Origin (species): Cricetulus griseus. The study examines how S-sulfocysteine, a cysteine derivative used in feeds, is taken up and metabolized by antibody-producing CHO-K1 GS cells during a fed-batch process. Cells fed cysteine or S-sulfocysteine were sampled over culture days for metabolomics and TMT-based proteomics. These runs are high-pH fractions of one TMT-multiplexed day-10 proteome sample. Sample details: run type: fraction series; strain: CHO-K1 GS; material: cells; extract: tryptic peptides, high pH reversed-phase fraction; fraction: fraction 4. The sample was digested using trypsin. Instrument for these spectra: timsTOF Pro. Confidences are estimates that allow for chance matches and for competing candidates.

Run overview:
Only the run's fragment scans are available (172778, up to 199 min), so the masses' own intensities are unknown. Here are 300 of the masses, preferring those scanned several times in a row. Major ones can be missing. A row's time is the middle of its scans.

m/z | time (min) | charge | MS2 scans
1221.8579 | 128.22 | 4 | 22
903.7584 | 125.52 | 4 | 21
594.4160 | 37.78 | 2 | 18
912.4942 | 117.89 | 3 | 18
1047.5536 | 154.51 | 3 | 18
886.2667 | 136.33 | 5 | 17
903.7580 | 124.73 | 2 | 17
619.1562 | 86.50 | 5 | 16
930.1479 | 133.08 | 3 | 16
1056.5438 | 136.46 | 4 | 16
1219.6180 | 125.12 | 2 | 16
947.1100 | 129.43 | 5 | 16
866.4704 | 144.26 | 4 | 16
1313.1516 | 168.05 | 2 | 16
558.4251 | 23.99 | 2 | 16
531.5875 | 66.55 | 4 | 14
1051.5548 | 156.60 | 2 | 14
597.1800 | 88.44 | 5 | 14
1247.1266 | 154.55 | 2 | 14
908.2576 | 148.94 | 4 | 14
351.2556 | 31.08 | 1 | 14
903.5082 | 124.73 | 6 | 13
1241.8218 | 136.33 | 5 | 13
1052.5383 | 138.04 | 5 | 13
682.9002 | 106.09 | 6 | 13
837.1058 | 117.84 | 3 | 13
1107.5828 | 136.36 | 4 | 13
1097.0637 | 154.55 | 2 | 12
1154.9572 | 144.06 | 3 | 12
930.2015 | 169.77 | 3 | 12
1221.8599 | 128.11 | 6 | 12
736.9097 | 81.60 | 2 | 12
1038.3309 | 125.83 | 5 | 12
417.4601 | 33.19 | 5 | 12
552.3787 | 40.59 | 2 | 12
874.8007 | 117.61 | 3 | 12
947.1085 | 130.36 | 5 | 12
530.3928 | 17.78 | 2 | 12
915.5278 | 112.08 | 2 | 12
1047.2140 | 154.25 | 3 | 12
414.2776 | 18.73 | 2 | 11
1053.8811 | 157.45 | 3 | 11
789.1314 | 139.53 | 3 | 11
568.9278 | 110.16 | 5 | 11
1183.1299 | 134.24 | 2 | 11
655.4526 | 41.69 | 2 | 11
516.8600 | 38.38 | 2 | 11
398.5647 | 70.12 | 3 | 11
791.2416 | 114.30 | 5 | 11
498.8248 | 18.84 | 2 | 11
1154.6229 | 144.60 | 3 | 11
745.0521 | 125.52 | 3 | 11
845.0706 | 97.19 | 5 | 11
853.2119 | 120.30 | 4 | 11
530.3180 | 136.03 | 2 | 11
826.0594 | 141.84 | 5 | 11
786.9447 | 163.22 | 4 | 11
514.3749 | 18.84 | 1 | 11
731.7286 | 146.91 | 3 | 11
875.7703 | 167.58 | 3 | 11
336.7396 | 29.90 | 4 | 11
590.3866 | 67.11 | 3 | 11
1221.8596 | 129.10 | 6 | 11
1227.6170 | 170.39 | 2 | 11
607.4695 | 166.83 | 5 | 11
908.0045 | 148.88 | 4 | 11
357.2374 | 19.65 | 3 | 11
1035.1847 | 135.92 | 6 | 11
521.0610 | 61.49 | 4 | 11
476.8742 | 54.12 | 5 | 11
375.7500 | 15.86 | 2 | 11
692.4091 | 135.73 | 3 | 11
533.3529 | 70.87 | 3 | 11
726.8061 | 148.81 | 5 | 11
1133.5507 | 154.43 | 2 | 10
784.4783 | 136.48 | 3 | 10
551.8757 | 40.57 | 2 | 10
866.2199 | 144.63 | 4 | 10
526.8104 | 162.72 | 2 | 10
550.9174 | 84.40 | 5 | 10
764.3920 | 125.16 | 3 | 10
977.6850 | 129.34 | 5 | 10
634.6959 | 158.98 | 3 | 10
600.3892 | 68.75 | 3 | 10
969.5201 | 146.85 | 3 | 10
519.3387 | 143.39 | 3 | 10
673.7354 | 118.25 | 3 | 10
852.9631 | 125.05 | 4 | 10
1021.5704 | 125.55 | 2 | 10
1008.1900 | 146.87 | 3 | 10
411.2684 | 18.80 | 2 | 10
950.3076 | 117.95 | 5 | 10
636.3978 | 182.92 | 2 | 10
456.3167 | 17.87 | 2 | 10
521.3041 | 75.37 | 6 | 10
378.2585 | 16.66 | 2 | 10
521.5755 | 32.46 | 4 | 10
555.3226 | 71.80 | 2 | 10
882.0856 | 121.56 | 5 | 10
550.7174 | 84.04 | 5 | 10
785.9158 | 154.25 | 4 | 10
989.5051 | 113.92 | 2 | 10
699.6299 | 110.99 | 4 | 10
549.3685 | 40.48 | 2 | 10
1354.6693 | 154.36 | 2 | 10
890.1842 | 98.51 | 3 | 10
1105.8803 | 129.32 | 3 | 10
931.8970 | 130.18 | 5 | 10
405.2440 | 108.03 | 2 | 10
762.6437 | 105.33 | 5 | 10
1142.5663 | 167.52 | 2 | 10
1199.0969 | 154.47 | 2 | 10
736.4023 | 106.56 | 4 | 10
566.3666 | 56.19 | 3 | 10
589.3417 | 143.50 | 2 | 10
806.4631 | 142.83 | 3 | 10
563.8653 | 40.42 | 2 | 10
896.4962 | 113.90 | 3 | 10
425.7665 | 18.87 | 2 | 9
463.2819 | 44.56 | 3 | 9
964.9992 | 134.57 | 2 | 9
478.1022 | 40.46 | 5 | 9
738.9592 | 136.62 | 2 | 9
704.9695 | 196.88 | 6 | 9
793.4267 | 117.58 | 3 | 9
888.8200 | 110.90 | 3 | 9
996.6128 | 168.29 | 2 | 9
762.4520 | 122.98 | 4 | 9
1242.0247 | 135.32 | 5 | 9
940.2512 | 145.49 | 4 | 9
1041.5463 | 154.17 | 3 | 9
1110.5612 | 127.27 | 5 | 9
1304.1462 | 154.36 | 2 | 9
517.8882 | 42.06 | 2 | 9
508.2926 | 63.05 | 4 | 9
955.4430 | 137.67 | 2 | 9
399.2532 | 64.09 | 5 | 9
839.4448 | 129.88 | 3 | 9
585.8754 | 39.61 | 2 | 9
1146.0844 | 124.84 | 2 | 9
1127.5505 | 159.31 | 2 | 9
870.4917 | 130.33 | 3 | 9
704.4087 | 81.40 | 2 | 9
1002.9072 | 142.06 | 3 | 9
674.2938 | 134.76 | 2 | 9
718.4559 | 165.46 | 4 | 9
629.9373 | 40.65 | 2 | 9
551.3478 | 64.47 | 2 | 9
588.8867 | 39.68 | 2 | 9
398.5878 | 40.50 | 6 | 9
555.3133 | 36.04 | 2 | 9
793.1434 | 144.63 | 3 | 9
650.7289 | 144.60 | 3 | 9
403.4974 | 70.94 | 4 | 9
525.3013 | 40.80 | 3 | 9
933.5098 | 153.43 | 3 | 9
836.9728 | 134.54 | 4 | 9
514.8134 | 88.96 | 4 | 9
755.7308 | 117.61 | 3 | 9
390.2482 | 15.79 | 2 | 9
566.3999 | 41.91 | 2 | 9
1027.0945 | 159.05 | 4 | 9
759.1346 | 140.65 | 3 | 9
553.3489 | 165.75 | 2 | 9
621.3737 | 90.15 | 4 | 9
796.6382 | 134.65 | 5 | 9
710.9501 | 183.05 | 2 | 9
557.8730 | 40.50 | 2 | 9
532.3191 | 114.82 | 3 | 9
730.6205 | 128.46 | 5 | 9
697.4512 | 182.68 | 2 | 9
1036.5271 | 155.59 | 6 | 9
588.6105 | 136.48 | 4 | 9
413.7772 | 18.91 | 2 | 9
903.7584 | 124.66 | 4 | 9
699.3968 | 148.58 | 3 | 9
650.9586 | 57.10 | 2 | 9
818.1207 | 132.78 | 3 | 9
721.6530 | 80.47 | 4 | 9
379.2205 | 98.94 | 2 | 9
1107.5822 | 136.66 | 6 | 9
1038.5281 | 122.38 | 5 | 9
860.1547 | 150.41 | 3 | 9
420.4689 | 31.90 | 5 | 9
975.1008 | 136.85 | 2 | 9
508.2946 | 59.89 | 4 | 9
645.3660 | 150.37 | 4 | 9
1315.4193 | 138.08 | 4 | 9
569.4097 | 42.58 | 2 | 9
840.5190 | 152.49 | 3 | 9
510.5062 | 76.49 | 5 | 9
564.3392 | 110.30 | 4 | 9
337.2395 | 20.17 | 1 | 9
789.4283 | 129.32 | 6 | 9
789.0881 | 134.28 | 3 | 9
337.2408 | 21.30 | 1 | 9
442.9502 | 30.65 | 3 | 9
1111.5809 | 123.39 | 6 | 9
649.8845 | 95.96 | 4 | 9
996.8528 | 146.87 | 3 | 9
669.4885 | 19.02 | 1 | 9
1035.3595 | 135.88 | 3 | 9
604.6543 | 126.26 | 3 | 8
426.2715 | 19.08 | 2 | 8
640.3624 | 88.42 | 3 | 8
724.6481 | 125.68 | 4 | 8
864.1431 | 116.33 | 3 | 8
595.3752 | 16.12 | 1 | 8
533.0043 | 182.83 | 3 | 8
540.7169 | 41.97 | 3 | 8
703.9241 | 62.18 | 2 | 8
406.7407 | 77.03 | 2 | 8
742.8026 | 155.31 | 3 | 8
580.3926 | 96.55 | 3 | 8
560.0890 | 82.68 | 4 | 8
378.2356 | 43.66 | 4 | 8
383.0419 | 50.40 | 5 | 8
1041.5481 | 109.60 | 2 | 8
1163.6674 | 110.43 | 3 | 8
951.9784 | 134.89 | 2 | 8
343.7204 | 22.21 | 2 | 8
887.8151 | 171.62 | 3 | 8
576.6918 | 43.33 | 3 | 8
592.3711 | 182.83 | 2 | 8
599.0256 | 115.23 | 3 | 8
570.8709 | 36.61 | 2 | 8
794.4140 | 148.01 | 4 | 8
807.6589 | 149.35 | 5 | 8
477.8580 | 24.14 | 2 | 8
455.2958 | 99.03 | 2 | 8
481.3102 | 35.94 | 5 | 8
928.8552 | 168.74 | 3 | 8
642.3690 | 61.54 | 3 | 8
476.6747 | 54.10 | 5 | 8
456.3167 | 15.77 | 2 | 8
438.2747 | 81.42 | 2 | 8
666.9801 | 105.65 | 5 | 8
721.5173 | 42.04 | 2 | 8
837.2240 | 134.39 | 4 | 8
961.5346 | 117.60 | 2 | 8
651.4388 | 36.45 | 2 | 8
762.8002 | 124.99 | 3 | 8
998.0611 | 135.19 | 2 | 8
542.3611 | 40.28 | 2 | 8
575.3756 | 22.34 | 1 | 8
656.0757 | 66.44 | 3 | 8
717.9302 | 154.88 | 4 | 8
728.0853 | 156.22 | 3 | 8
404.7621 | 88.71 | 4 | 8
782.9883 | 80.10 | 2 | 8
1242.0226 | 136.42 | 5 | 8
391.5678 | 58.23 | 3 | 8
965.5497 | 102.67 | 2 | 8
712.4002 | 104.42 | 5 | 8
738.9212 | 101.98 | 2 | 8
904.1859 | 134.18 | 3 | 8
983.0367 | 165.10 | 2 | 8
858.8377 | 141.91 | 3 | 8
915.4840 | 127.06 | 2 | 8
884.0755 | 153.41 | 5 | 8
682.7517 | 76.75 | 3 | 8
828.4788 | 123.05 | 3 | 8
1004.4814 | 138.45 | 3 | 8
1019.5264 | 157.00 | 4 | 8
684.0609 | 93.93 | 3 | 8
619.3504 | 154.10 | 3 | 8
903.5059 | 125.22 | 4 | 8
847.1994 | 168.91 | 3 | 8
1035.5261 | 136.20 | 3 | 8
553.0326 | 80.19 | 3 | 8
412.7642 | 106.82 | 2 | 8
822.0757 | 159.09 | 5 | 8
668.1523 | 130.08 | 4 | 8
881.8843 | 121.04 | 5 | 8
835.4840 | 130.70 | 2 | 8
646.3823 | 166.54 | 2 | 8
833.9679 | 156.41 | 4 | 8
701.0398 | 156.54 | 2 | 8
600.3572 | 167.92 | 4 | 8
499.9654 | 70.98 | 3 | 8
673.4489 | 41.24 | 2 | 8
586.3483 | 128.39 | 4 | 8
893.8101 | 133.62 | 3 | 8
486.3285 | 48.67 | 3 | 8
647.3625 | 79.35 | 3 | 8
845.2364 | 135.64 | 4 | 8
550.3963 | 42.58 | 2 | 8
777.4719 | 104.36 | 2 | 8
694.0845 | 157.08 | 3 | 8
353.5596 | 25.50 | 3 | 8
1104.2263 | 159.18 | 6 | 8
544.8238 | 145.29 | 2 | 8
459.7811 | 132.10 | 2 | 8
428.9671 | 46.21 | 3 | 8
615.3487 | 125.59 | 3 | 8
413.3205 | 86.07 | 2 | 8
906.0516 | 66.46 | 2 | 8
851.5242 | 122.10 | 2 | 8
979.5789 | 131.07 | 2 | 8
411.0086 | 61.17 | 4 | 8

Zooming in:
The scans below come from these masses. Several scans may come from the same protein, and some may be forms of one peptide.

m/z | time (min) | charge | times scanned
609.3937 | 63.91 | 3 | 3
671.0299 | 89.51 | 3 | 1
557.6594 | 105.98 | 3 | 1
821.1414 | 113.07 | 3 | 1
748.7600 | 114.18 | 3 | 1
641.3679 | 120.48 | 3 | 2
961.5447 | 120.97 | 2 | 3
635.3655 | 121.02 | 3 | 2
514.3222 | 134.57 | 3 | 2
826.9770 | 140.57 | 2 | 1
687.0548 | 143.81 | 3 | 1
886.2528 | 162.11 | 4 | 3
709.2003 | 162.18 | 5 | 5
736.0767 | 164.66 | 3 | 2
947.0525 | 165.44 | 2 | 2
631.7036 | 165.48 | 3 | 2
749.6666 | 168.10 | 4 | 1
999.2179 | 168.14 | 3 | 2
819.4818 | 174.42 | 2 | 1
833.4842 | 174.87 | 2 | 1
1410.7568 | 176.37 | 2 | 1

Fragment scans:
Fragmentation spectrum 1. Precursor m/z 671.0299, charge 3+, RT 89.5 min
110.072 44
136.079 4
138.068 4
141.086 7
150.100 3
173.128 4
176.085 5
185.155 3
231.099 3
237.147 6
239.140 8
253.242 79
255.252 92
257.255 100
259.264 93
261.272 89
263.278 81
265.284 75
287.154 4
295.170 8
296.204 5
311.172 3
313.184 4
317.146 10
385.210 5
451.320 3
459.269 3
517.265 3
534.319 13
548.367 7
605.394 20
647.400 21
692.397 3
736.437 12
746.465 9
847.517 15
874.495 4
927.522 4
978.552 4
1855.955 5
Leading candidate: (tmtpro)-TQLVTMC(cam)HMGPK(tmtpro) (confidence 99%)
Source protein: Transcription elongation factor SPT6 (Supt6h, G3IGH6)
Annotated peaks:
110.072 44 imm(H)
136.079 4 n/a
138.068 4 n/a
141.086 7 n/a
150.100 3 n/a
173.128 4 n/a
176.085 5 n/a
185.155 3 n/a
231.099 3 n/a
237.147 6 n/a
239.140 8 n/a
253.242 79 n/a
255.252 92 n/a
257.255 100 n/a
259.264 93 n/a
261.272 89 n/a
263.278 81 n/a
265.284 75 n/a
287.154 4 n/a
295.170 8 n/a
296.204 5 n/a
311.172 3 n/a
313.184 4 n/a
317.146 10 n/a
385.210 5 n/a
451.320 3 y1
459.269 3 n/a
517.265 3 y6++
534.319 13 b2
548.367 7 y2
605.394 20 y3
647.400 21 b3
692.397 3 n/a
736.437 12 y4
746.465 9 b4
847.517 15 b5
874.495 4 n/a
927.522 4 n/a
978.552 4 b6
1855.955 5 n/a

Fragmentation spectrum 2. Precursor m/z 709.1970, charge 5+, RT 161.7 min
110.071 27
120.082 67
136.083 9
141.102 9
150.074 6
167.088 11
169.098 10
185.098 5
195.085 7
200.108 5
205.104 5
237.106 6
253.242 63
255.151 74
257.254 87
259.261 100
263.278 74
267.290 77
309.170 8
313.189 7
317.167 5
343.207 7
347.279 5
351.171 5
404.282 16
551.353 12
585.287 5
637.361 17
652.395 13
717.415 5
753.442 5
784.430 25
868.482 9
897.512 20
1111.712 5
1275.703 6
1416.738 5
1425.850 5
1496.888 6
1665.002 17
Leading candidate: (tmtpro)-VFTTQELVQAFTHAPAALEADK(tmtpro)GGK(tmtpro) (confidence 90%)
Source protein: Activator of 90 kDa heat shock protein ATPase homolog 1 (Ahsa1, G3H638)
Annotated peaks:
110.071 27 imm(H)
120.082 67 imm(F)
136.083 9 n/a
141.102 9 n/a
150.074 6 n/a
167.088 11 n/a
169.098 10 n/a
185.098 5 n/a
195.085 7 n/a
200.108 5 n/a
205.104 5 n/a
237.106 6 n/a
253.242 63 n/a
255.151 74 n/a
257.254 87 n/a
259.261 100 n/a
263.278 74 n/a
267.290 77 n/a
309.170 8 n/a
313.189 7 n/a
317.167 5 n/a
343.207 7 n/a
347.279 5 n/a
351.171 5 n/a
404.282 16 b1
551.353 12 b2
585.287 5 n/a
637.361 17 n/a
652.395 13 b3
717.415 5 n/a
753.442 5 b4
784.430 25 n/a
868.482 9 n/a
897.512 20 n/a
1111.712 5 n/a
1275.703 6 n/a
1416.738 5 n/a
1425.850 5 y8
1496.888 6 y9
1665.002 17 y11

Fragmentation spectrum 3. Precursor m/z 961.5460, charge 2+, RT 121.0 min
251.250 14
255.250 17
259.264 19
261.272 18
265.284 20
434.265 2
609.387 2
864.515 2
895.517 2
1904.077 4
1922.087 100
Leading candidate: (tmtpro)-EIFGLYGQTTGK(tmtpro) (confidence 90%)
Source protein: a variant or close relative of Small COPII coat GTPase SAR1B (SAR1B, Q9QVY3)
Annotated peaks:
251.250 14 n/a
255.250 17 n/a
259.264 19 n/a
261.272 18 n/a
265.284 20 n/a
434.265 2 b1
609.387 2 y3
864.515 2 b5
895.517 2 y6
1904.077 4 n/a
1922.087 100 prec

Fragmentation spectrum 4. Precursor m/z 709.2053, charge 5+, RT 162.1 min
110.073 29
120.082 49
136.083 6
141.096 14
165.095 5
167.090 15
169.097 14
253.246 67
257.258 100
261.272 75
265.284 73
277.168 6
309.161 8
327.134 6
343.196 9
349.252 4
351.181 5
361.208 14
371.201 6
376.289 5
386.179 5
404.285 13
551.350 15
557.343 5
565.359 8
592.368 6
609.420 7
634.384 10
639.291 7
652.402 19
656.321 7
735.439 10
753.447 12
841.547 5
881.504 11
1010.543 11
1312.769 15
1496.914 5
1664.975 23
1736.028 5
Same precursor as scan 2 and at about the same time. The peaks in common include scan 2's b1, b2, b3, b4, y9 and y11.
Leading candidate: (tmtpro)-VFTTQELVQAFTHAPAALEADK(tmtpro)GGK(tmtpro) (confidence 99%)
Source protein: Activator of 90 kDa heat shock protein ATPase homolog 1 (Ahsa1, G3H638)
Annotated peaks:
110.073 29 imm(H)
120.082 49 imm(F)
136.083 6 n/a
141.096 14 n/a
165.095 5 n/a
167.090 15 n/a
169.097 14 n/a
253.246 67 n/a
257.258 100 n/a
261.272 75 n/a
265.284 73 n/a
277.168 6 n/a
309.161 8 n/a
327.134 6 n/a
343.196 9 n/a
349.252 4 n/a
351.181 5 n/a
361.208 14 n/a
371.201 6 n/a
376.289 5 a1
386.179 5 int FTH
404.285 13 b1
551.350 15 b2
557.343 5 n/a
565.359 8 y3
592.368 6 y6++
609.420 7 n/a
634.384 10 b3-H2O
639.291 7 n/a
652.402 19 b3
656.321 7 n/a
735.439 10 b4-H2O
753.447 12 b4
841.547 5 n/a
881.504 11 b5
1010.543 11 b6
1312.769 15 y7
1496.914 5 y9
1664.975 23 y11
1736.028 5 y12

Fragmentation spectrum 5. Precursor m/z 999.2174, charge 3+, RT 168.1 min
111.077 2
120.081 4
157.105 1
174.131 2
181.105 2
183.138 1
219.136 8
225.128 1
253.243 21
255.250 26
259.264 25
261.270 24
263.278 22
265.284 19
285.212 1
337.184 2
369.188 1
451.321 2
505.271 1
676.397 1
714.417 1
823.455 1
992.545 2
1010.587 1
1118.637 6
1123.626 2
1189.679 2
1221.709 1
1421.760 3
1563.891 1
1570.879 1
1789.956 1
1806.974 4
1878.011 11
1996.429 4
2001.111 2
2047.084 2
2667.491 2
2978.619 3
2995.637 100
Leading candidate: (tmtpro)-VFTTQELVQAFTHAPAALEADK(tmtpro) (confidence 60%)
Source protein: Activator of 90 kDa heat shock protein ATPase homolog 1 (Ahsa1, G3H638), if the peptide is right
Annotated peaks:
111.077 2 n/a
120.081 4 imm(F)
157.105 1 n/a
174.131 2 n/a
181.105 2 n/a
183.138 1 n/a
219.136 8 n/a
225.128 1 n/a
253.243 21 n/a
255.250 26 n/a
259.264 25 n/a
261.270 24 n/a
263.278 22 n/a
265.284 19 n/a
285.212 1 n/a
337.184 2 n/a
369.188 1 n/a
451.321 2 y1
505.271 1 n/a
676.397 1 n/a
714.417 1 n/a
823.455 1 y13++
992.545 2 b6-H2O
1010.587 1 n/a
1118.637 6 y8
1123.626 2 b7
1189.679 2 y9
1221.709 1 n/a
1421.760 3 n/a
1563.891 1 n/a
1570.879 1 n/a
1789.956 1 b13-NH3
1806.974 4 b13
1878.011 11 b14
1996.429 4 n/a
2001.111 2 n/a
2047.084 2 n/a
2667.491 2 n/a
2978.619 3 n/a
2995.637 100 prec

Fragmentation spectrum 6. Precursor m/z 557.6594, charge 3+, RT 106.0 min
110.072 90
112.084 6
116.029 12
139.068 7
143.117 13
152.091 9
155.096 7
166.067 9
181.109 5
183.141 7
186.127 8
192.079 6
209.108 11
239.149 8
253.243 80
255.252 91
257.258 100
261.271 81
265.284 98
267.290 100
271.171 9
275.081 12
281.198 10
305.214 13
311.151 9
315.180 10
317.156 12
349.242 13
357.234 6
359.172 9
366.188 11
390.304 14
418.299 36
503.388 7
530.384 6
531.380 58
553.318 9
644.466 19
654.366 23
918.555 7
Leading candidate: (tmtpro)-LIIC(cam)NVTGIAHR (confidence 99%)
Source protein: Transcription elongation factor SPT6 (Supt6h, G3IGH6)
Annotated peaks:
110.072 90 imm(H)
112.084 6 n/a
116.029 12 n/a
139.068 7 n/a
143.117 13 n/a
152.091 9 n/a
155.096 7 n/a
166.067 9 n/a
181.109 5 n/a
183.141 7 n/a
186.127 8 n/a
192.079 6 n/a
209.108 11 n/a
239.149 8 n/a
253.243 80 n/a
255.252 91 n/a
257.258 100 n/a
261.271 81 n/a
265.284 98 n/a
267.290 100 n/a
271.171 9 n/a
275.081 12 n/a
281.198 10 n/a
305.214 13 cleaved tag
311.151 9 n/a
315.180 10 n/a
317.156 12 n/a
349.242 13 n/a
357.234 6 n/a
359.172 9 n/a
366.188 11 y3-NH3
390.304 14 a1
418.299 36 b1
503.388 7 a2
530.384 6 n/a
531.380 58 b2
553.318 9 y5
644.466 19 b3
654.366 23 y6
918.555 7 n/a

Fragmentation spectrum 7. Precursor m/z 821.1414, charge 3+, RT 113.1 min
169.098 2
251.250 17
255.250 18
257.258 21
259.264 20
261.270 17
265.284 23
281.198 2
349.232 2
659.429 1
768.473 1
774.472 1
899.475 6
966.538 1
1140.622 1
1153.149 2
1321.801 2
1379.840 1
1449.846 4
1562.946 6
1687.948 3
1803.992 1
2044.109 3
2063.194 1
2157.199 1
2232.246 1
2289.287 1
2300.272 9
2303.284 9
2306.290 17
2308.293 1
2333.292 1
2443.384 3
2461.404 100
Leading candidate: (tmtpro)-ILQDK(tmtpro)DGALPATMVQPR (confidence 90%)
Source protein: 6-phosphogluconolactonase (Pgls, A0A3L7IEA9)
Annotated peaks:
169.098 2 n/a
251.250 17 n/a
255.250 18 n/a
257.258 21 n/a
259.264 20 n/a
261.270 17 n/a
265.284 23 n/a
281.198 2 n/a
349.232 2 n/a
659.429 1 b3
768.473 1 n/a
774.472 1 b4
899.475 6 y8
966.538 1 n/a
1140.622 1 y11
1153.149 2 n/a
1321.801 2 b6
1379.840 1 n/a
1449.846 4 b8
1562.946 6 b9
1687.948 3 y13
1803.992 1 n/a
2044.109 3 y16
2063.194 1 n/a
2157.199 1 n/a
2232.246 1 n/a
2289.287 1 n/a
2300.272 9 n/a
2303.284 9 n/a
2306.290 17 n/a
2308.293 1 n/a
2333.292 1 n/a
2443.384 3 n/a
2461.404 100 prec

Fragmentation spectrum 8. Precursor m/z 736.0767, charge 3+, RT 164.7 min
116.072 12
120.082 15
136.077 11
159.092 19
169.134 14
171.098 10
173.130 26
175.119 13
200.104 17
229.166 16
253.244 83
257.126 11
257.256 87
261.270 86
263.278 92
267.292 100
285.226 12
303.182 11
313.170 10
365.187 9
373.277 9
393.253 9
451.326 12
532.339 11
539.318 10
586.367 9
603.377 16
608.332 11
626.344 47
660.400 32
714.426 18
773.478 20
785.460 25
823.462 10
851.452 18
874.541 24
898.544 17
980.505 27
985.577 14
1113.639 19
Leading candidate: (tmtpro)-FSSPQELGASLAQLVAQR (confidence 99%)
Source protein: 6-phosphogluconolactonase (Pgls, A0A3L7IEA9)
Annotated peaks:
116.072 12 n/a
120.082 15 imm(F)
136.077 11 n/a
159.092 19 n/a
169.134 14 n/a
171.098 10 n/a
173.130 26 n/a
175.119 13 y1
200.104 17 n/a
229.166 16 n/a
253.244 83 n/a
257.126 11 n/a
257.256 87 n/a
261.270 86 n/a
263.278 92 n/a
267.292 100 n/a
285.226 12 n/a
303.182 11 y2
313.170 10 n/a
365.187 9 n/a
373.277 9 n/a
393.253 9 n/a
451.326 12 n/a
532.339 11 n/a
539.318 10 b2
586.367 9 y5
603.377 16 n/a
608.332 11 b3-H2O
626.344 47 b3
660.400 32 n/a
714.426 18 y6
773.478 20 n/a
785.460 25 y7
823.462 10 a5
851.452 18 b5
874.541 24 n/a
898.544 17 y8
980.505 27 b6
985.577 14 y9
1113.639 19 y11

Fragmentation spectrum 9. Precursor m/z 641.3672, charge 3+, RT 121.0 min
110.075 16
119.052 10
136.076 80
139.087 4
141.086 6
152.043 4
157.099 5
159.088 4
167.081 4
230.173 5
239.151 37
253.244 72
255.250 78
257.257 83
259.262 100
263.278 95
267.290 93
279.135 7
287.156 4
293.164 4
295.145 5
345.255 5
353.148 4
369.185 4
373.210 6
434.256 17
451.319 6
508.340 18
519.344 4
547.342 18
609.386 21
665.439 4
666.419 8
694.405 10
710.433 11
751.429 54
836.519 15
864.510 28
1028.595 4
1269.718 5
The same neutral mass as scan 3, in a different charge state and at about the same time. The peaks in common include that scan's b1, b5 and y3.
Leading candidate: (tmtpro)-EIFGLYGQTTGK(tmtpro) (confidence 99%)
Source protein: a variant or close relative of Small COPII coat GTPase SAR1B (SAR1B, Q9QVY3)
Annotated peaks:
110.075 16 n/a
119.052 10 n/a
136.076 80 imm(Y)
139.087 4 n/a
141.086 6 n/a
152.043 4 n/a
157.099 5 n/a
159.088 4 n/a
167.081 4 n/a
230.173 5 n/a
239.151 37 n/a
253.244 72 n/a
255.250 78 n/a
257.257 83 n/a
259.262 100 n/a
263.278 95 n/a
267.290 93 n/a
279.135 7 n/a
287.156 4 n/a
293.164 4 n/a
295.145 5 n/a
345.255 5 n/a
353.148 4 n/a
369.185 4 n/a
373.210 6 n/a
434.256 17 b1
451.319 6 y1
508.340 18 y2
519.344 4 a2
547.342 18 b2
609.386 21 y3
665.439 4 n/a
666.419 8 a3
694.405 10 b3
710.433 11 y4
751.429 54 b4
836.519 15 a5
864.510 28 b5
1028.595 4 n/a
1269.718 5 n/a

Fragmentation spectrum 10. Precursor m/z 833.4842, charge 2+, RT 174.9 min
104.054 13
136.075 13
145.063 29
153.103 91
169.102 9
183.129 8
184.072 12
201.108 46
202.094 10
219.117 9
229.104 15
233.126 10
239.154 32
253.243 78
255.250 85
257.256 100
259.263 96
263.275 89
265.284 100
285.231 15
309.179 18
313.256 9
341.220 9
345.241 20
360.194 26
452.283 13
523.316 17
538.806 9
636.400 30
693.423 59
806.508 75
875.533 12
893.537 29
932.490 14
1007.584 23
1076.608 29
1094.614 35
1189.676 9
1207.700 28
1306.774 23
Leading candidate: (tmtpro)-FALGLSGGSLVPML (confidence 99%)
Source protein: 6-phosphogluconolactonase (Pgls, A0A3L7IEA9)
Annotated peaks:
104.054 13 imm(M)
136.075 13 n/a
145.063 29 n/a
153.103 91 n/a
169.102 9 n/a
183.129 8 n/a
184.072 12 n/a
201.108 46 n/a
202.094 10 n/a
219.117 9 n/a
229.104 15 n/a
233.126 10 n/a
239.154 32 n/a
253.243 78 n/a
255.250 85 n/a
257.256 100 n/a
259.263 96 n/a
263.275 89 n/a
265.284 100 n/a
285.231 15 n/a
309.179 18 n/a
313.256 9 n/a
341.220 9 n/a
345.241 20 n/a
360.194 26 y3
452.283 13 b1
523.316 17 b2
538.806 9 n/a
636.400 30 b3
693.423 59 b4
806.508 75 b5
875.533 12 b6-H2O
893.537 29 b6
932.490 14 n/a
1007.584 23 b8
1076.608 29 b9-H2O
1094.614 35 b9
1189.676 9 b10-H2O
1207.700 28 b10
1306.774 23 b11

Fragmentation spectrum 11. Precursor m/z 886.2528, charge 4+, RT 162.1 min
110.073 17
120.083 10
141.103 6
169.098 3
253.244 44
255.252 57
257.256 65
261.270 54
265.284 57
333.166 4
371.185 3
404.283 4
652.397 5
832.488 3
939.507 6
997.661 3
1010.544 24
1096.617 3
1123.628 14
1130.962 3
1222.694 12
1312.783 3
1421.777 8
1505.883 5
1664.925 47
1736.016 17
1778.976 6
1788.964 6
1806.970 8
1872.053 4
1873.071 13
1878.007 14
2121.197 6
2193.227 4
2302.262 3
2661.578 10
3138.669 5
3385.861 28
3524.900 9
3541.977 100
Same neutral mass as scan 4, at another charge and at about the same time. The peaks in common include scan 4's b1, b3, b6, y7 and y12.
Leading candidate: (tmtpro)-VFTTQELVQAFTHAPAALEADK(tmtpro)GGK(tmtpro) (confidence 99%)
Source protein: Activator of 90 kDa heat shock protein ATPase homolog 1 (Ahsa1, G3H638)
Annotated peaks:
110.073 17 imm(H)
120.083 10 imm(F)
141.103 6 n/a
169.098 3 n/a
253.244 44 n/a
255.252 57 n/a
257.256 65 n/a
261.270 54 n/a
265.284 57 n/a
333.166 4 n/a
371.185 3 n/a
404.283 4 b1
652.397 5 b3
832.488 3 n/a
939.507 6 b14++
997.661 3 y4
1010.544 24 b6
1096.617 3 y16++
1123.628 14 b7
1130.962 3 n/a
1222.694 12 b8
1312.783 3 y7
1421.777 8 b10
1505.883 5 n/a
1664.925 47 n/a
1736.016 17 y12
1778.976 6 a13
1788.964 6 b13-H2O
1806.970 8 b13
1872.053 4 n/a
1873.071 13 y13
1878.007 14 b14
2121.197 6 y15
2193.227 4 n/a
2302.262 3 y17-H2O
2661.578 10 n/a
3138.669 5 y24
3385.861 28 n/a
3524.900 9 n/a
3541.977 100 prec

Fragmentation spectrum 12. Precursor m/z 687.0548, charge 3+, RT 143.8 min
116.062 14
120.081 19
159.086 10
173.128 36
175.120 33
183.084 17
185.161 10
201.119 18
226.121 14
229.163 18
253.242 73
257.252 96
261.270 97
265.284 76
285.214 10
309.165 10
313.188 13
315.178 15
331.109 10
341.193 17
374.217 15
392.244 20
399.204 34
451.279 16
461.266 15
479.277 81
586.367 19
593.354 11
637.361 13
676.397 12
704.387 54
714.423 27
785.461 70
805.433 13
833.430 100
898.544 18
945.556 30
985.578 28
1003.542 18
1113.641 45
Relative to scan 8, this peptide measures about 147.07 Da lighter. The peaks in common include that scan's y1, y5, y6, y7, y8, y9 and y11. Moved by the same mass: that scan's b2 to 392.244 (b1 here), b3 to 479.277 (b2 here), b5 to 704.387 (b4 here), b6 to 833.430 (b5 here).
Leading candidate: (tmtpro)-SSPQELGASLAQLVAQR (confidence 99%)
Source protein: 6-phosphogluconolactonase (Pgls, A0A3L7IEA9)
Annotated peaks:
116.062 14 n/a
120.081 19 n/a
159.086 10 n/a
173.128 36 n/a
175.120 33 y1
183.084 17 n/a
185.161 10 n/a
201.119 18 n/a
226.121 14 n/a
229.163 18 n/a
253.242 73 n/a
257.252 96 n/a
261.270 97 n/a
265.284 76 n/a
285.214 10 n/a
309.165 10 n/a
313.188 13 int LAQ
315.178 15 n/a
331.109 10 n/a
341.193 17 n/a
374.217 15 y3
392.244 20 b1
399.204 34 n/a
451.279 16 a2
461.266 15 b2-H2O
479.277 81 b2
586.367 19 y5
593.354 11 n/a
637.361 13 n/a
676.397 12 a4
704.387 54 b4
714.423 27 y6
785.461 70 y7
805.433 13 a5
833.430 100 b5
898.544 18 y8
945.556 30 n/a
985.578 28 y9
1003.542 18 b7
1113.641 45 y11

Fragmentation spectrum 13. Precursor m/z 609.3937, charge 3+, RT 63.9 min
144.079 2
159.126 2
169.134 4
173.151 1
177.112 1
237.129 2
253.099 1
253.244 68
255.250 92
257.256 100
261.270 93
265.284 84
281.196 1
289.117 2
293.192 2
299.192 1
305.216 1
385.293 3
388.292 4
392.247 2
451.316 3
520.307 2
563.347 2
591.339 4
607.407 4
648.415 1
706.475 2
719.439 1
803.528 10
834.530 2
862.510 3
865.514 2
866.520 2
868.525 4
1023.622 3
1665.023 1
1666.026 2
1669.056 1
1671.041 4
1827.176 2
Leading candidate: (tmtpro)-SQAK(tmtpro)PVGVK(tmtpro) (confidence 90%)
Source protein: Activator of 90 kDa heat shock protein ATPase homolog 1 (Ahsa1, G3H638)
Annotated peaks:
144.079 2 n/a
159.126 2 n/a
169.134 4 n/a
173.151 1 n/a
177.112 1 n/a
237.129 2 n/a
253.099 1 n/a
253.244 68 n/a
255.250 92 n/a
257.256 100 n/a
261.270 93 n/a
265.284 84 n/a
281.196 1 n/a
289.117 2 n/a
293.192 2 n/a
299.192 1 n/a
305.216 1 n/a
385.293 3 n/a
388.292 4 n/a
392.247 2 b1
451.316 3 y1
520.307 2 b2
563.347 2 a3
591.339 4 b3
607.407 4 y3
648.415 1 n/a
706.475 2 y4
719.439 1 n/a
803.528 10 y5
834.530 2 n/a
862.510 3 n/a
865.514 2 n/a
866.520 2 n/a
868.525 4 n/a
1023.622 3 n/a
1665.023 1 n/a
1666.026 2 n/a
1669.056 1 n/a
1671.041 4 n/a
1827.176 2 n/a

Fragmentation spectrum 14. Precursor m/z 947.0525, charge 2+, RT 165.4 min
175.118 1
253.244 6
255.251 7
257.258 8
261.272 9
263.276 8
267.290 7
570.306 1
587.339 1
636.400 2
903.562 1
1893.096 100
Leading candidate: (tmtpro)-FALGLSGGSLVPMLAR (confidence 60%)
Source protein: 6-phosphogluconolactonase (Pgls, A0A3L7IEA9), if the peptide is right
Annotated peaks:
175.118 1 y1
253.244 6 n/a
255.251 7 n/a
257.258 8 n/a
261.272 9 n/a
263.276 8 n/a
267.290 7 n/a
570.306 1 y5-NH3
587.339 1 y5
636.400 2 b3
903.562 1 n/a
1893.096 100 prec

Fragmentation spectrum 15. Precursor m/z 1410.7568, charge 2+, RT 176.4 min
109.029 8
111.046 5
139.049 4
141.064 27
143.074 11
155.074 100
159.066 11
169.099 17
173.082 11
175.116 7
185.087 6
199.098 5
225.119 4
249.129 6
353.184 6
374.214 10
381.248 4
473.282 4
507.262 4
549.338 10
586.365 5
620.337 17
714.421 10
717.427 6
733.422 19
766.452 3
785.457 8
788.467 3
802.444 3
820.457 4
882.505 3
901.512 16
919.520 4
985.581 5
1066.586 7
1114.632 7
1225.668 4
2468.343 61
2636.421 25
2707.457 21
Compared with scan 8, this peptide measures about 614.29 Da heavier. Recurring here: that scan's y1, y5, y6, y7 and y9.
Leading candidate: (ac)-AAPAPGLISVFSSPQELGASLAQLVAQR (confidence 99%)
Source protein: 6-phosphogluconolactonase (Pgls, A0A3L7IEA9)
Annotated peaks:
109.029 8 n/a
111.046 5 n/a
139.049 4 n/a
141.064 27 n/a
143.074 11 n/a
155.074 100 n/a
159.066 11 n/a
169.099 17 n/a
173.082 11 n/a
175.116 7 y1
185.087 6 n/a
199.098 5 n/a
225.119 4 n/a
249.129 6 n/a
353.184 6 b4
374.214 10 y3
381.248 4 int PGLI
473.282 4 y4
507.262 4 b6
549.338 10 int PAPGLI
586.365 5 y5
620.337 17 b7
714.421 10 y6
717.427 6 n/a
733.422 19 b8
766.452 3 n/a
785.457 8 y7
788.467 3 n/a
802.444 3 b9-H2O
820.457 4 b9
882.505 3 n/a
901.512 16 b10-H2O
919.520 4 b10
985.581 5 y9
1066.586 7 b11
1114.632 7 n/a
1225.668 4 y24-H2O++
2468.343 61 y24
2636.421 25 y26
2707.457 21 y27

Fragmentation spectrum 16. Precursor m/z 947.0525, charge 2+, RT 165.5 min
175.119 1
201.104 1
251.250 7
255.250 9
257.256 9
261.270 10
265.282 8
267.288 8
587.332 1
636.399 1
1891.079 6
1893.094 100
Leading candidate: (tmtpro)-FALGLSGGSLVPMLAR (confidence 60%)
Source protein: 6-phosphogluconolactonase (Pgls, A0A3L7IEA9), if the peptide is right
Annotated peaks:
175.119 1 y1
201.104 1 n/a
251.250 7 n/a
255.250 9 n/a
257.256 9 n/a
261.270 10 n/a
265.282 8 n/a
267.288 8 n/a
587.332 1 y5
636.399 1 b3
1891.079 6 n/a
1893.094 100 prec

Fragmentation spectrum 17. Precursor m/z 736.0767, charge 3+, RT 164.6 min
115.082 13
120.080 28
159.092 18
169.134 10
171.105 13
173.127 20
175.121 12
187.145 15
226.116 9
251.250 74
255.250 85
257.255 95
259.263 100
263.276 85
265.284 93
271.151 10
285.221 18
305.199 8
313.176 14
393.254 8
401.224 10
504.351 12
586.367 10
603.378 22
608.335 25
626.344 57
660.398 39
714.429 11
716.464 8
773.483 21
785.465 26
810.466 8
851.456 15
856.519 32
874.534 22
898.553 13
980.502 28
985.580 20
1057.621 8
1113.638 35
Same precursor as scan 8 and at about the same time. Recurring here: that scan's b6, y1, y5, y6, y7, y8, y9 and y11.
Leading candidate: (tmtpro)-FSSPQELGASLAQLVAQR (confidence 99%)
Source protein: 6-phosphogluconolactonase (Pgls, A0A3L7IEA9)
Annotated peaks:
115.082 13 n/a
120.080 28 imm(F)
159.092 18 n/a
169.134 10 n/a
171.105 13 n/a
173.127 20 n/a
175.121 12 y1
187.145 15 n/a
226.116 9 n/a
251.250 74 n/a
255.250 85 n/a
257.255 95 n/a
259.263 100 n/a
263.276 85 n/a
265.284 93 n/a
271.151 10 n/a
285.221 18 n/a
305.199 8 n/a
313.176 14 n/a
393.254 8 n/a
401.224 10 n/a
504.351 12 n/a
586.367 10 y5
603.378 22 n/a
608.335 25 b3-H2O
626.344 57 b3
660.398 39 n/a
714.429 11 y6
716.464 8 n/a
773.483 21 n/a
785.465 26 y7
810.466 8 n/a
851.456 15 b5
856.519 32 n/a
874.534 22 n/a
898.553 13 y8
980.502 28 b6
985.580 20 y9
1057.621 8 n/a
1113.638 35 y11

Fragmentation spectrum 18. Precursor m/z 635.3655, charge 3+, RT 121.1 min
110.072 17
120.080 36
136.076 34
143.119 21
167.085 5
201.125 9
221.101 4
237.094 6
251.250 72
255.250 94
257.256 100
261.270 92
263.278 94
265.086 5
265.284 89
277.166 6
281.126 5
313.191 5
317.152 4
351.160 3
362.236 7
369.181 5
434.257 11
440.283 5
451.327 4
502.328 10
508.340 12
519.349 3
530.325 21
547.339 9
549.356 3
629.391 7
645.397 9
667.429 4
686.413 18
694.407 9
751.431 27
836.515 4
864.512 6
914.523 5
Leading candidate: (tmtpro)-EIFGLYGQT(-h2o)TGK(tmtpro) (confidence 30%) or (tmtpro)-EIFGLYGQTT(-h2o)GK(tmtpro) (confidence 30%)
The site of the modification is ambiguous.
Source protein: a variant or close relative of Small COPII coat GTPase SAR1B (SAR1B, Q9QVY3), if the peptide is right
Annotated peaks for the first candidate:
110.072 17 n/a
120.080 36 imm(F)
136.076 34 imm(Y)
143.119 21 n/a
167.085 5 n/a
201.125 9 n/a
221.101 4 n/a
237.094 6 n/a
251.250 72 n/a
255.250 94 n/a
257.256 100 n/a
261.270 92 n/a
263.278 94 n/a
265.086 5 n/a
265.284 89 n/a
277.166 6 n/a
281.126 5 n/a
313.191 5 n/a
317.152 4 n/a
351.160 3 n/a
362.236 7 n/a
369.181 5 n/a
434.257 11 b1
440.283 5 n/a
451.327 4 n/a
502.328 10 n/a
508.340 12 y2
519.349 3 a2
530.325 21 n/a
547.339 9 b2
549.356 3 n/a
629.391 7 n/a
645.397 9 n/a
667.429 4 n/a
686.413 18 n/a
694.407 9 b3
751.431 27 b4
836.515 4 a5
864.512 6 b5
914.523 5 n/a

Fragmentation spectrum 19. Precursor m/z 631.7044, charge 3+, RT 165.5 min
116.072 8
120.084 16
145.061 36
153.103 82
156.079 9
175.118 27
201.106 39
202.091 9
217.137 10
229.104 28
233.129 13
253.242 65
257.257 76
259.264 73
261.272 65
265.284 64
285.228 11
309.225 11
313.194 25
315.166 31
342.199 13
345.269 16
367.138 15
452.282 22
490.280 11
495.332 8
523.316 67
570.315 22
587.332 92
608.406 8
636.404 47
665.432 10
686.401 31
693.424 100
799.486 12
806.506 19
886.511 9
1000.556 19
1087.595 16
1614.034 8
Against scan 10, this peptide measures about 227.14 Da heavier. Recurring here: that scan's b1, b2, b3, b4 and b5. Moved by the same mass: scan 10's y3 to 587.332 (y5 here).
Leading candidate: (tmtpro)-FALGLSGGSLVPMLAR (confidence 99%)
Source protein: 6-phosphogluconolactonase (Pgls, A0A3L7IEA9)
Annotated peaks:
116.072 8 n/a
120.084 16 n/a
145.061 36 int SG
153.103 82 n/a
156.079 9 n/a
175.118 27 y1
201.106 39 n/a
202.091 9 n/a
217.137 10 n/a
229.104 28 n/a
233.129 13 n/a
253.242 65 n/a
257.257 76 n/a
259.264 73 n/a
261.272 65 n/a
265.284 64 n/a
285.228 11 n/a
309.225 11 n/a
313.194 25 n/a
315.166 31 int GLSG
342.199 13 n/a
345.269 16 n/a
367.138 15 n/a
452.282 22 b1
490.280 11 y4
495.332 8 a2
523.316 67 b2
570.315 22 n/a
587.332 92 y5
608.406 8 a3
636.404 47 b3
665.432 10 a4
686.401 31 y6
693.424 100 b4
799.486 12 y7
806.506 19 b5
886.511 9 y8
1000.556 19 y10
1087.595 16 y11
1614.034 8 n/a

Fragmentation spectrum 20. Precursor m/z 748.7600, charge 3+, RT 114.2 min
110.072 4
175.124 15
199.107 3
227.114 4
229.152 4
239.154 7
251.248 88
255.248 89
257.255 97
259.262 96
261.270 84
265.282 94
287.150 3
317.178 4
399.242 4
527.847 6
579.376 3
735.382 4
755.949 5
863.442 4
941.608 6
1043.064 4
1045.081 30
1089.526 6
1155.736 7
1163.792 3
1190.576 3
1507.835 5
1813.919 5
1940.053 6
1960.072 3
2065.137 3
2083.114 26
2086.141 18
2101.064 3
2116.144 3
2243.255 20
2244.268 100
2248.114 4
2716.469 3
Leading candidate: (tmtpro)-K(tmtpro)FGLTPEQFGENLR (confidence 90%)
Source protein: Transcription elongation factor SPT6 (Supt6h, G3IGH6)
Annotated peaks:
110.072 4 n/a
175.124 15 n/a
199.107 3 n/a
227.114 4 n/a
229.152 4 n/a
239.154 7 n/a
251.248 88 n/a
255.248 89 n/a
257.255 97 n/a
259.262 96 n/a
261.270 84 n/a
265.282 94 n/a
287.150 3 n/a
317.178 4 n/a
399.242 4 n/a
527.847 6 b4++
579.376 3 n/a
735.382 4 y6
755.949 5 n/a
863.442 4 y7
941.608 6 b3
1043.064 4 n/a
1045.081 30 n/a
1089.526 6 y9
1155.736 7 b5
1163.792 3 n/a
1190.576 3 y10
1507.835 5 n/a
1813.919 5 n/a
1940.053 6 b12-NH3
1960.072 3 n/a
2065.137 3 n/a
2083.114 26 n/a
2086.141 18 n/a
2101.064 3 n/a
2116.144 3 n/a
2243.255 20 n/a
2244.268 100 prec
2248.114 4 n/a
2716.469 3 n/a

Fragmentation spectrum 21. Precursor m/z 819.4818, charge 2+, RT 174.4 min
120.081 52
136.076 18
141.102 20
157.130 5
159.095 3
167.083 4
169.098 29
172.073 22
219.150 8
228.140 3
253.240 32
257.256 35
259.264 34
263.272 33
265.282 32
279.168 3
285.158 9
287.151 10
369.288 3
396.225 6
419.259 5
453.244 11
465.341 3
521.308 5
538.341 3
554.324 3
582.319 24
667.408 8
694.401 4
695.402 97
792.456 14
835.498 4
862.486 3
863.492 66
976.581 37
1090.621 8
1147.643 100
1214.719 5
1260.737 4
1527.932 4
Leading candidate: (tmtpro)-NYLPAINGIVFL (confidence 99%)
Source protein: Small COPII coat GTPase SAR1B (SAR1B, Q9QVY3)
Annotated peaks:
120.081 52 imm(F)
136.076 18 imm(Y)
141.102 20 int PA-CO
157.130 5 n/a
159.095 3 n/a
167.083 4 n/a
169.098 29 int PA
172.073 22 int NG
219.150 8 n/a
228.140 3 n/a
253.240 32 n/a
257.256 35 n/a
259.264 34 n/a
263.272 33 n/a
265.282 32 n/a
279.168 3 y2
285.158 9 int ING
287.151 10 n/a
369.288 3 n/a
396.225 6 int PAIN
419.259 5 b1
453.244 11 int PAING
465.341 3 n/a
521.308 5 n/a
538.341 3 n/a
554.324 3 a2
582.319 24 b2
667.408 8 a3
694.401 4 n/a
695.402 97 b3
792.456 14 b4
835.498 4 a5
862.486 3 n/a
863.492 66 b5
976.581 37 b6
1090.621 8 b7
1147.643 100 b8
1214.719 5 n/a
1260.737 4 b9
1527.932 4 n/a

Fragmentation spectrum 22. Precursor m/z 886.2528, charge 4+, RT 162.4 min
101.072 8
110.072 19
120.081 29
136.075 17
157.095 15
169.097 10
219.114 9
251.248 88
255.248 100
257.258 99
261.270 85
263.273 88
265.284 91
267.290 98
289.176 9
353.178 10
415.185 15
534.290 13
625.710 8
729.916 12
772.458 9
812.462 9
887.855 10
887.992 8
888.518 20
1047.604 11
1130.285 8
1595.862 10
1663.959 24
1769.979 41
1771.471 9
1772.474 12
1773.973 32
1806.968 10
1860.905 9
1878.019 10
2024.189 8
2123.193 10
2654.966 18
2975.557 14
Leading candidate: (tmtpro)-VFTTQELVQAFTHAPAALEADK(tmtpro)GGK(tmtpro) (confidence 60%)
Source protein: Activator of 90 kDa heat shock protein ATPase homolog 1 (Ahsa1, G3H638), if the peptide is right
Annotated peaks:
101.072 8 imm(Q)
110.072 19 imm(H)
120.081 29 imm(F)
136.075 17 n/a
157.095 15 n/a
169.097 10 n/a
219.114 9 n/a
251.248 88 n/a
255.248 100 n/a
257.258 99 n/a
261.270 85 n/a
263.273 88 n/a
265.284 91 n/a
267.290 98 n/a
289.176 9 n/a
353.178 10 n/a
415.185 15 n/a
534.290 13 n/a
625.710 8 n/a
729.916 12 n/a
772.458 9 n/a
812.462 9 n/a
887.855 10 n/a
887.992 8 n/a
888.518 20 n/a
1047.604 11 n/a
1130.285 8 n/a
1595.862 10 n/a
1663.959 24 n/a
1769.979 41 n/a
1771.471 9 n/a
1772.474 12 n/a
1773.973 32 n/a
1806.968 10 b13
1860.905 9 n/a
1878.019 10 b14
2024.189 8 n/a
2123.193 10 n/a
2654.966 18 n/a
2975.557 14 n/a

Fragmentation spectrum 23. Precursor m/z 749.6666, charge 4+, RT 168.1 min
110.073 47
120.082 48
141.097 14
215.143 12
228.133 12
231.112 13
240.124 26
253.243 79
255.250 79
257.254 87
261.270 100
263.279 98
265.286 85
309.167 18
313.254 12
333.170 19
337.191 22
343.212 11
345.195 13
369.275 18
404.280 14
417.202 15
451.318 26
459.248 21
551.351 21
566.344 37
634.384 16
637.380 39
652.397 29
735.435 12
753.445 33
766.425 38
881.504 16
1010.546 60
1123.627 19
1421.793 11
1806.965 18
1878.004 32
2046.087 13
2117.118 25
Compared with scan 2, the neutral mass is about 546.31 Da lighter. The peaks in common include scan 2's b1, b2, b3 and b4.
Leading candidate: (tmtpro)-VFTTQELVQAFTHAPAALEADK(tmtpro) (confidence 99%)
Source protein: Activator of 90 kDa heat shock protein ATPase homolog 1 (Ahsa1, G3H638)
Annotated peaks:
110.073 47 imm(H)
120.082 48 imm(F)
141.097 14 n/a
215.143 12 n/a
228.133 12 int VQ
231.112 13 n/a
240.124 26 n/a
253.243 79 n/a
255.250 79 n/a
257.254 87 n/a
261.270 100 n/a
263.279 98 n/a
265.286 85 n/a
309.167 18 n/a
313.254 12 n/a
333.170 19 n/a
337.191 22 n/a
343.212 11 n/a
345.195 13 n/a
369.275 18 n/a
404.280 14 b1
417.202 15 n/a
451.318 26 y1
459.248 21 n/a
551.351 21 b2
566.344 37 y2
634.384 16 b3-H2O
637.380 39 y3
652.397 29 b3
735.435 12 b4-H2O
753.445 33 b4
766.425 38 y4
881.504 16 b5
1010.546 60 b6
1123.627 19 b7
1421.793 11 b10
1806.965 18 b13
1878.004 32 b14
2046.087 13 b16
2117.118 25 b17

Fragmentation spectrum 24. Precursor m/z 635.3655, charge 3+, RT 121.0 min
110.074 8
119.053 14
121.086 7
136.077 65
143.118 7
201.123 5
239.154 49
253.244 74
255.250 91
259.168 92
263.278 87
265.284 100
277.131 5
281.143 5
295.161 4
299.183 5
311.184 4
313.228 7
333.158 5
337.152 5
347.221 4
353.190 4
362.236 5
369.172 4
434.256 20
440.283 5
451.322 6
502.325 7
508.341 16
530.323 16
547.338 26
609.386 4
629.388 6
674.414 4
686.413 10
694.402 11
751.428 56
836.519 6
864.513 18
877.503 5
Compared with scan 3, this peptide measures about 18.00 Da lighter. Recurring here: that scan's b1, b5 and y3. Shifted by that mass: that scan's y6 to 877.503.
Leading candidate: (tmtpro)-EIFGLYGQT(-h2o)TGK(tmtpro) (confidence 70%) or (tmtpro)-EIFGLYGQTT(-h2o)GK(tmtpro) (confidence 20%)
The site of the modification is ambiguous.
Source protein: a variant or close relative of Small COPII coat GTPase SAR1B (SAR1B, Q9QVY3)
Annotated peaks for the first candidate:
110.074 8 n/a
119.053 14 n/a
121.086 7 n/a
136.077 65 imm(Y)
143.118 7 n/a
201.123 5 n/a
239.154 49 n/a
253.244 74 n/a
255.250 91 n/a
259.168 92 n/a
263.278 87 n/a
265.284 100 n/a
277.131 5 n/a
281.143 5 n/a
295.161 4 n/a
299.183 5 n/a
311.184 4 n/a
313.228 7 n/a
333.158 5 n/a
337.152 5 n/a
347.221 4 n/a
353.190 4 n/a
362.236 5 n/a
369.172 4 n/a
434.256 20 b1
440.283 5 n/a
451.322 6 y1
502.325 7 n/a
508.341 16 y2
530.323 16 n/a
547.338 26 b2
609.386 4 y3
629.388 6 n/a
674.414 4 y4-H2O
686.413 10 n/a
694.402 11 b3
751.428 56 b4
836.519 6 a5
864.513 18 b5
877.503 5 y6

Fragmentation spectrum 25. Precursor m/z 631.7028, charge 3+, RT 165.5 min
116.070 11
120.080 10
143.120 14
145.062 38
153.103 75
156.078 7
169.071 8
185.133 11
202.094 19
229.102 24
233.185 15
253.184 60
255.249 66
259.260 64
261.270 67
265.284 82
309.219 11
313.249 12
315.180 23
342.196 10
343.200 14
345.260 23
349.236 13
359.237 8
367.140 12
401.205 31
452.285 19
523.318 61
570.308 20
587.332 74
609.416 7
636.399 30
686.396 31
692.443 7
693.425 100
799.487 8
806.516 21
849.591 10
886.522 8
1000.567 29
The same precursor as scan 19 and at about the same time. Recurring here: that scan's b3, b4, b5, y5, y6, y7, y8 and y10.
Leading candidate: (tmtpro)-FALGLSGGSLVPMLAR (confidence 99%)
Source protein: 6-phosphogluconolactonase (Pgls, A0A3L7IEA9)
Annotated peaks:
116.070 11 n/a
120.080 10 imm(F)
143.120 14 n/a
145.062 38 n/a
153.103 75 n/a
156.078 7 n/a
169.071 8 n/a
185.133 11 n/a
202.094 19 n/a
229.102 24 n/a
233.185 15 n/a
253.184 60 n/a
255.249 66 n/a
259.260 64 n/a
261.270 67 n/a
265.284 82 n/a
309.219 11 n/a
313.249 12 n/a
315.180 23 n/a
342.196 10 n/a
343.200 14 n/a
345.260 23 n/a
349.236 13 n/a
359.237 8 y3
367.140 12 n/a
401.205 31 n/a
452.285 19 b1
523.318 61 b2
570.308 20 y5-NH3
587.332 74 y5
609.416 7 n/a
636.399 30 b3
686.396 31 y6
692.443 7 n/a
693.425 100 b4
799.487 8 y7
806.516 21 b5
849.591 10 n/a
886.522 8 y8
1000.567 29 y10

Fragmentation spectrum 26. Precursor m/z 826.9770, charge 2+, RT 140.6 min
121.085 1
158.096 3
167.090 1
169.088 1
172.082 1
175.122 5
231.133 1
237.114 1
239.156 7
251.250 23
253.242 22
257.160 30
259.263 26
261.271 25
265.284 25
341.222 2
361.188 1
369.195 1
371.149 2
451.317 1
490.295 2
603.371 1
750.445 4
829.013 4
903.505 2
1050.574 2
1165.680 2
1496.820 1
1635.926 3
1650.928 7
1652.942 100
Leading candidate: (tmtpro)-GQIFPTVNGLFR (confidence 90%)
Source protein: Transcription elongation factor SPT6 (Supt6h, G3IGH6)
Annotated peaks:
121.085 1 n/a
158.096 3 n/a
167.090 1 n/a
169.088 1 n/a
172.082 1 n/a
175.122 5 y1
231.133 1 n/a
237.114 1 n/a
239.156 7 n/a
251.250 23 n/a
253.242 22 n/a
257.160 30 n/a
259.263 26 n/a
261.271 25 n/a
265.284 25 n/a
341.222 2 n/a
361.188 1 n/a
369.195 1 n/a
371.149 2 n/a
451.317 1 n/a
490.295 2 b2
603.371 1 b3
750.445 4 b4
829.013 4 n/a
903.505 2 y8
1050.574 2 y9
1165.680 2 n/a
1496.820 1 n/a
1635.926 3 n/a
1650.928 7 n/a
1652.942 100 prec

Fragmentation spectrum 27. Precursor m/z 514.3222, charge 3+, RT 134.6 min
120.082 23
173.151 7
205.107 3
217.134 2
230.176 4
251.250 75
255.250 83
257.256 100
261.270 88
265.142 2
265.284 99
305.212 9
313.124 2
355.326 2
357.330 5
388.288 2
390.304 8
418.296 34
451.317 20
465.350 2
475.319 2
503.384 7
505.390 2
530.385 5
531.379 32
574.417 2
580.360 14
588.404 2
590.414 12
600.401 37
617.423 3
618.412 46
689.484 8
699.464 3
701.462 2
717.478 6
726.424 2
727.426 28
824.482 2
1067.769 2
Leading candidate: (tmtpro)-LLSVPFEK(tmtpro) (confidence 99%)
Source protein: 6-phosphogluconolactonase (Pgls, A0A3L7IEA9)
Annotated peaks:
120.082 23 imm(F)
173.151 7 n/a
205.107 3 n/a
217.134 2 n/a
230.176 4 n/a
251.250 75 n/a
255.250 83 n/a
257.256 100 n/a
261.270 88 n/a
265.142 2 n/a
265.284 99 n/a
305.212 9 cleaved tag
313.124 2 n/a
355.326 2 n/a
357.330 5 n/a
388.288 2 n/a
390.304 8 a1
418.296 34 b1
451.317 20 y1
465.350 2 n/a
475.319 2 n/a
503.384 7 a2
505.390 2 n/a
530.385 5 n/a
531.379 32 b2
574.417 2 n/a
580.360 14 y2
588.404 2 n/a
590.414 12 a3
600.401 37 b3-H2O
617.423 3 n/a
618.412 46 b3
689.484 8 a4
699.464 3 b4-H2O
701.462 2 n/a
717.478 6 b4
726.424 2 n/a
727.426 28 y3
824.482 2 y4
1067.769 2 n/a

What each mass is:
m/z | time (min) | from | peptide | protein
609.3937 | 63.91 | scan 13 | (tmtpro)-SQAK(tmtpro)PVGVK(tmtpro) | Ahsa1
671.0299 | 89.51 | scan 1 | (tmtpro)-TQLVTMC(cam)HMGPK(tmtpro) | Supt6h
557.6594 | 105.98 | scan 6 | (tmtpro)-LIIC(cam)NVTGIAHR | Supt6h
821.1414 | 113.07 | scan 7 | (tmtpro)-ILQDK(tmtpro)DGALPATMVQPR | Pgls
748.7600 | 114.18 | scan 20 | (tmtpro)-K(tmtpro)FGLTPEQFGENLR | Supt6h
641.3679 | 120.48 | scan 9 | (tmtpro)-EIFGLYGQTTGK(tmtpro) | a variant or close relative of SAR1B
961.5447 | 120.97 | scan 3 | (tmtpro)-EIFGLYGQTTGK(tmtpro) | a variant or close relative of SAR1B
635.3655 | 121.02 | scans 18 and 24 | (tmtpro)-EIFGLYGQT(-h2o)TGK(tmtpro) (site uncertain) | a variant or close relative of SAR1B
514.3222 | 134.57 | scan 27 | (tmtpro)-LLSVPFEK(tmtpro) | Pgls
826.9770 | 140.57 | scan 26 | (tmtpro)-GQIFPTVNGLFR | Supt6h
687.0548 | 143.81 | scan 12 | (tmtpro)-SSPQELGASLAQLVAQR | Pgls
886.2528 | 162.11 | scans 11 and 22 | (tmtpro)-VFTTQELVQAFTHAPAALEADK(tmtpro)GGK(tmtpro) | Ahsa1
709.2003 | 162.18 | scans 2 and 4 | (tmtpro)-VFTTQELVQAFTHAPAALEADK(tmtpro)GGK(tmtpro) | Ahsa1
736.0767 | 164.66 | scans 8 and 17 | (tmtpro)-FSSPQELGASLAQLVAQR | Pgls
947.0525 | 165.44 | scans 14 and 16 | (tmtpro)-FALGLSGGSLVPMLAR (uncertain) | Pgls, if the peptide is right
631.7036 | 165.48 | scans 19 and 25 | (tmtpro)-FALGLSGGSLVPMLAR | Pgls
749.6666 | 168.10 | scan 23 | (tmtpro)-VFTTQELVQAFTHAPAALEADK(tmtpro) | Ahsa1
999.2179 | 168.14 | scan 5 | (tmtpro)-VFTTQELVQAFTHAPAALEADK(tmtpro) (uncertain) | Ahsa1, if the peptide is right
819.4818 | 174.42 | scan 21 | (tmtpro)-NYLPAINGIVFL | SAR1B
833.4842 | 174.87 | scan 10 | (tmtpro)-FALGLSGGSLVPML | Pgls
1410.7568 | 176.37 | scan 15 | (ac)-AAPAPGLISVFSSPQELGASLAQLVAQR | Pgls

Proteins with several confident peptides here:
- Scans 1, 6, 20 and 26: 4 peptides of Transcription elongation factor SPT6 (Supt6h, G3IGH6). These scans cover residues 537-550, 1014-1025, 1165-1176 and 1497-1508 of its 1725 residues.
- Scans 2, 4, 11, 13 and 23: 3 peptides of Activator of 90 kDa heat shock protein ATPase homolog 1 (Ahsa1, G3H638). These scans cover residues 195-203 and 225-249 of its 338 residues. Scans 5 and 22 may belong here too.
- Scans 3, 9, 21 and 24: 2 peptides of Small COPII coat GTPase SAR1B (SAR1B, Q9QVY3) or of its close relatives. Scan 18 may belong here too.
- Scans 7, 8, 10, 12, 15, 17, 19, 25 and 27: 7 peptides of 6-phosphogluconolactonase (Pgls, A0A3L7IEA9). These scans cover residues 2-29, 41-56, 215-231 and 246-253 of its 257 residues. Scans 14 and 16 may belong here too.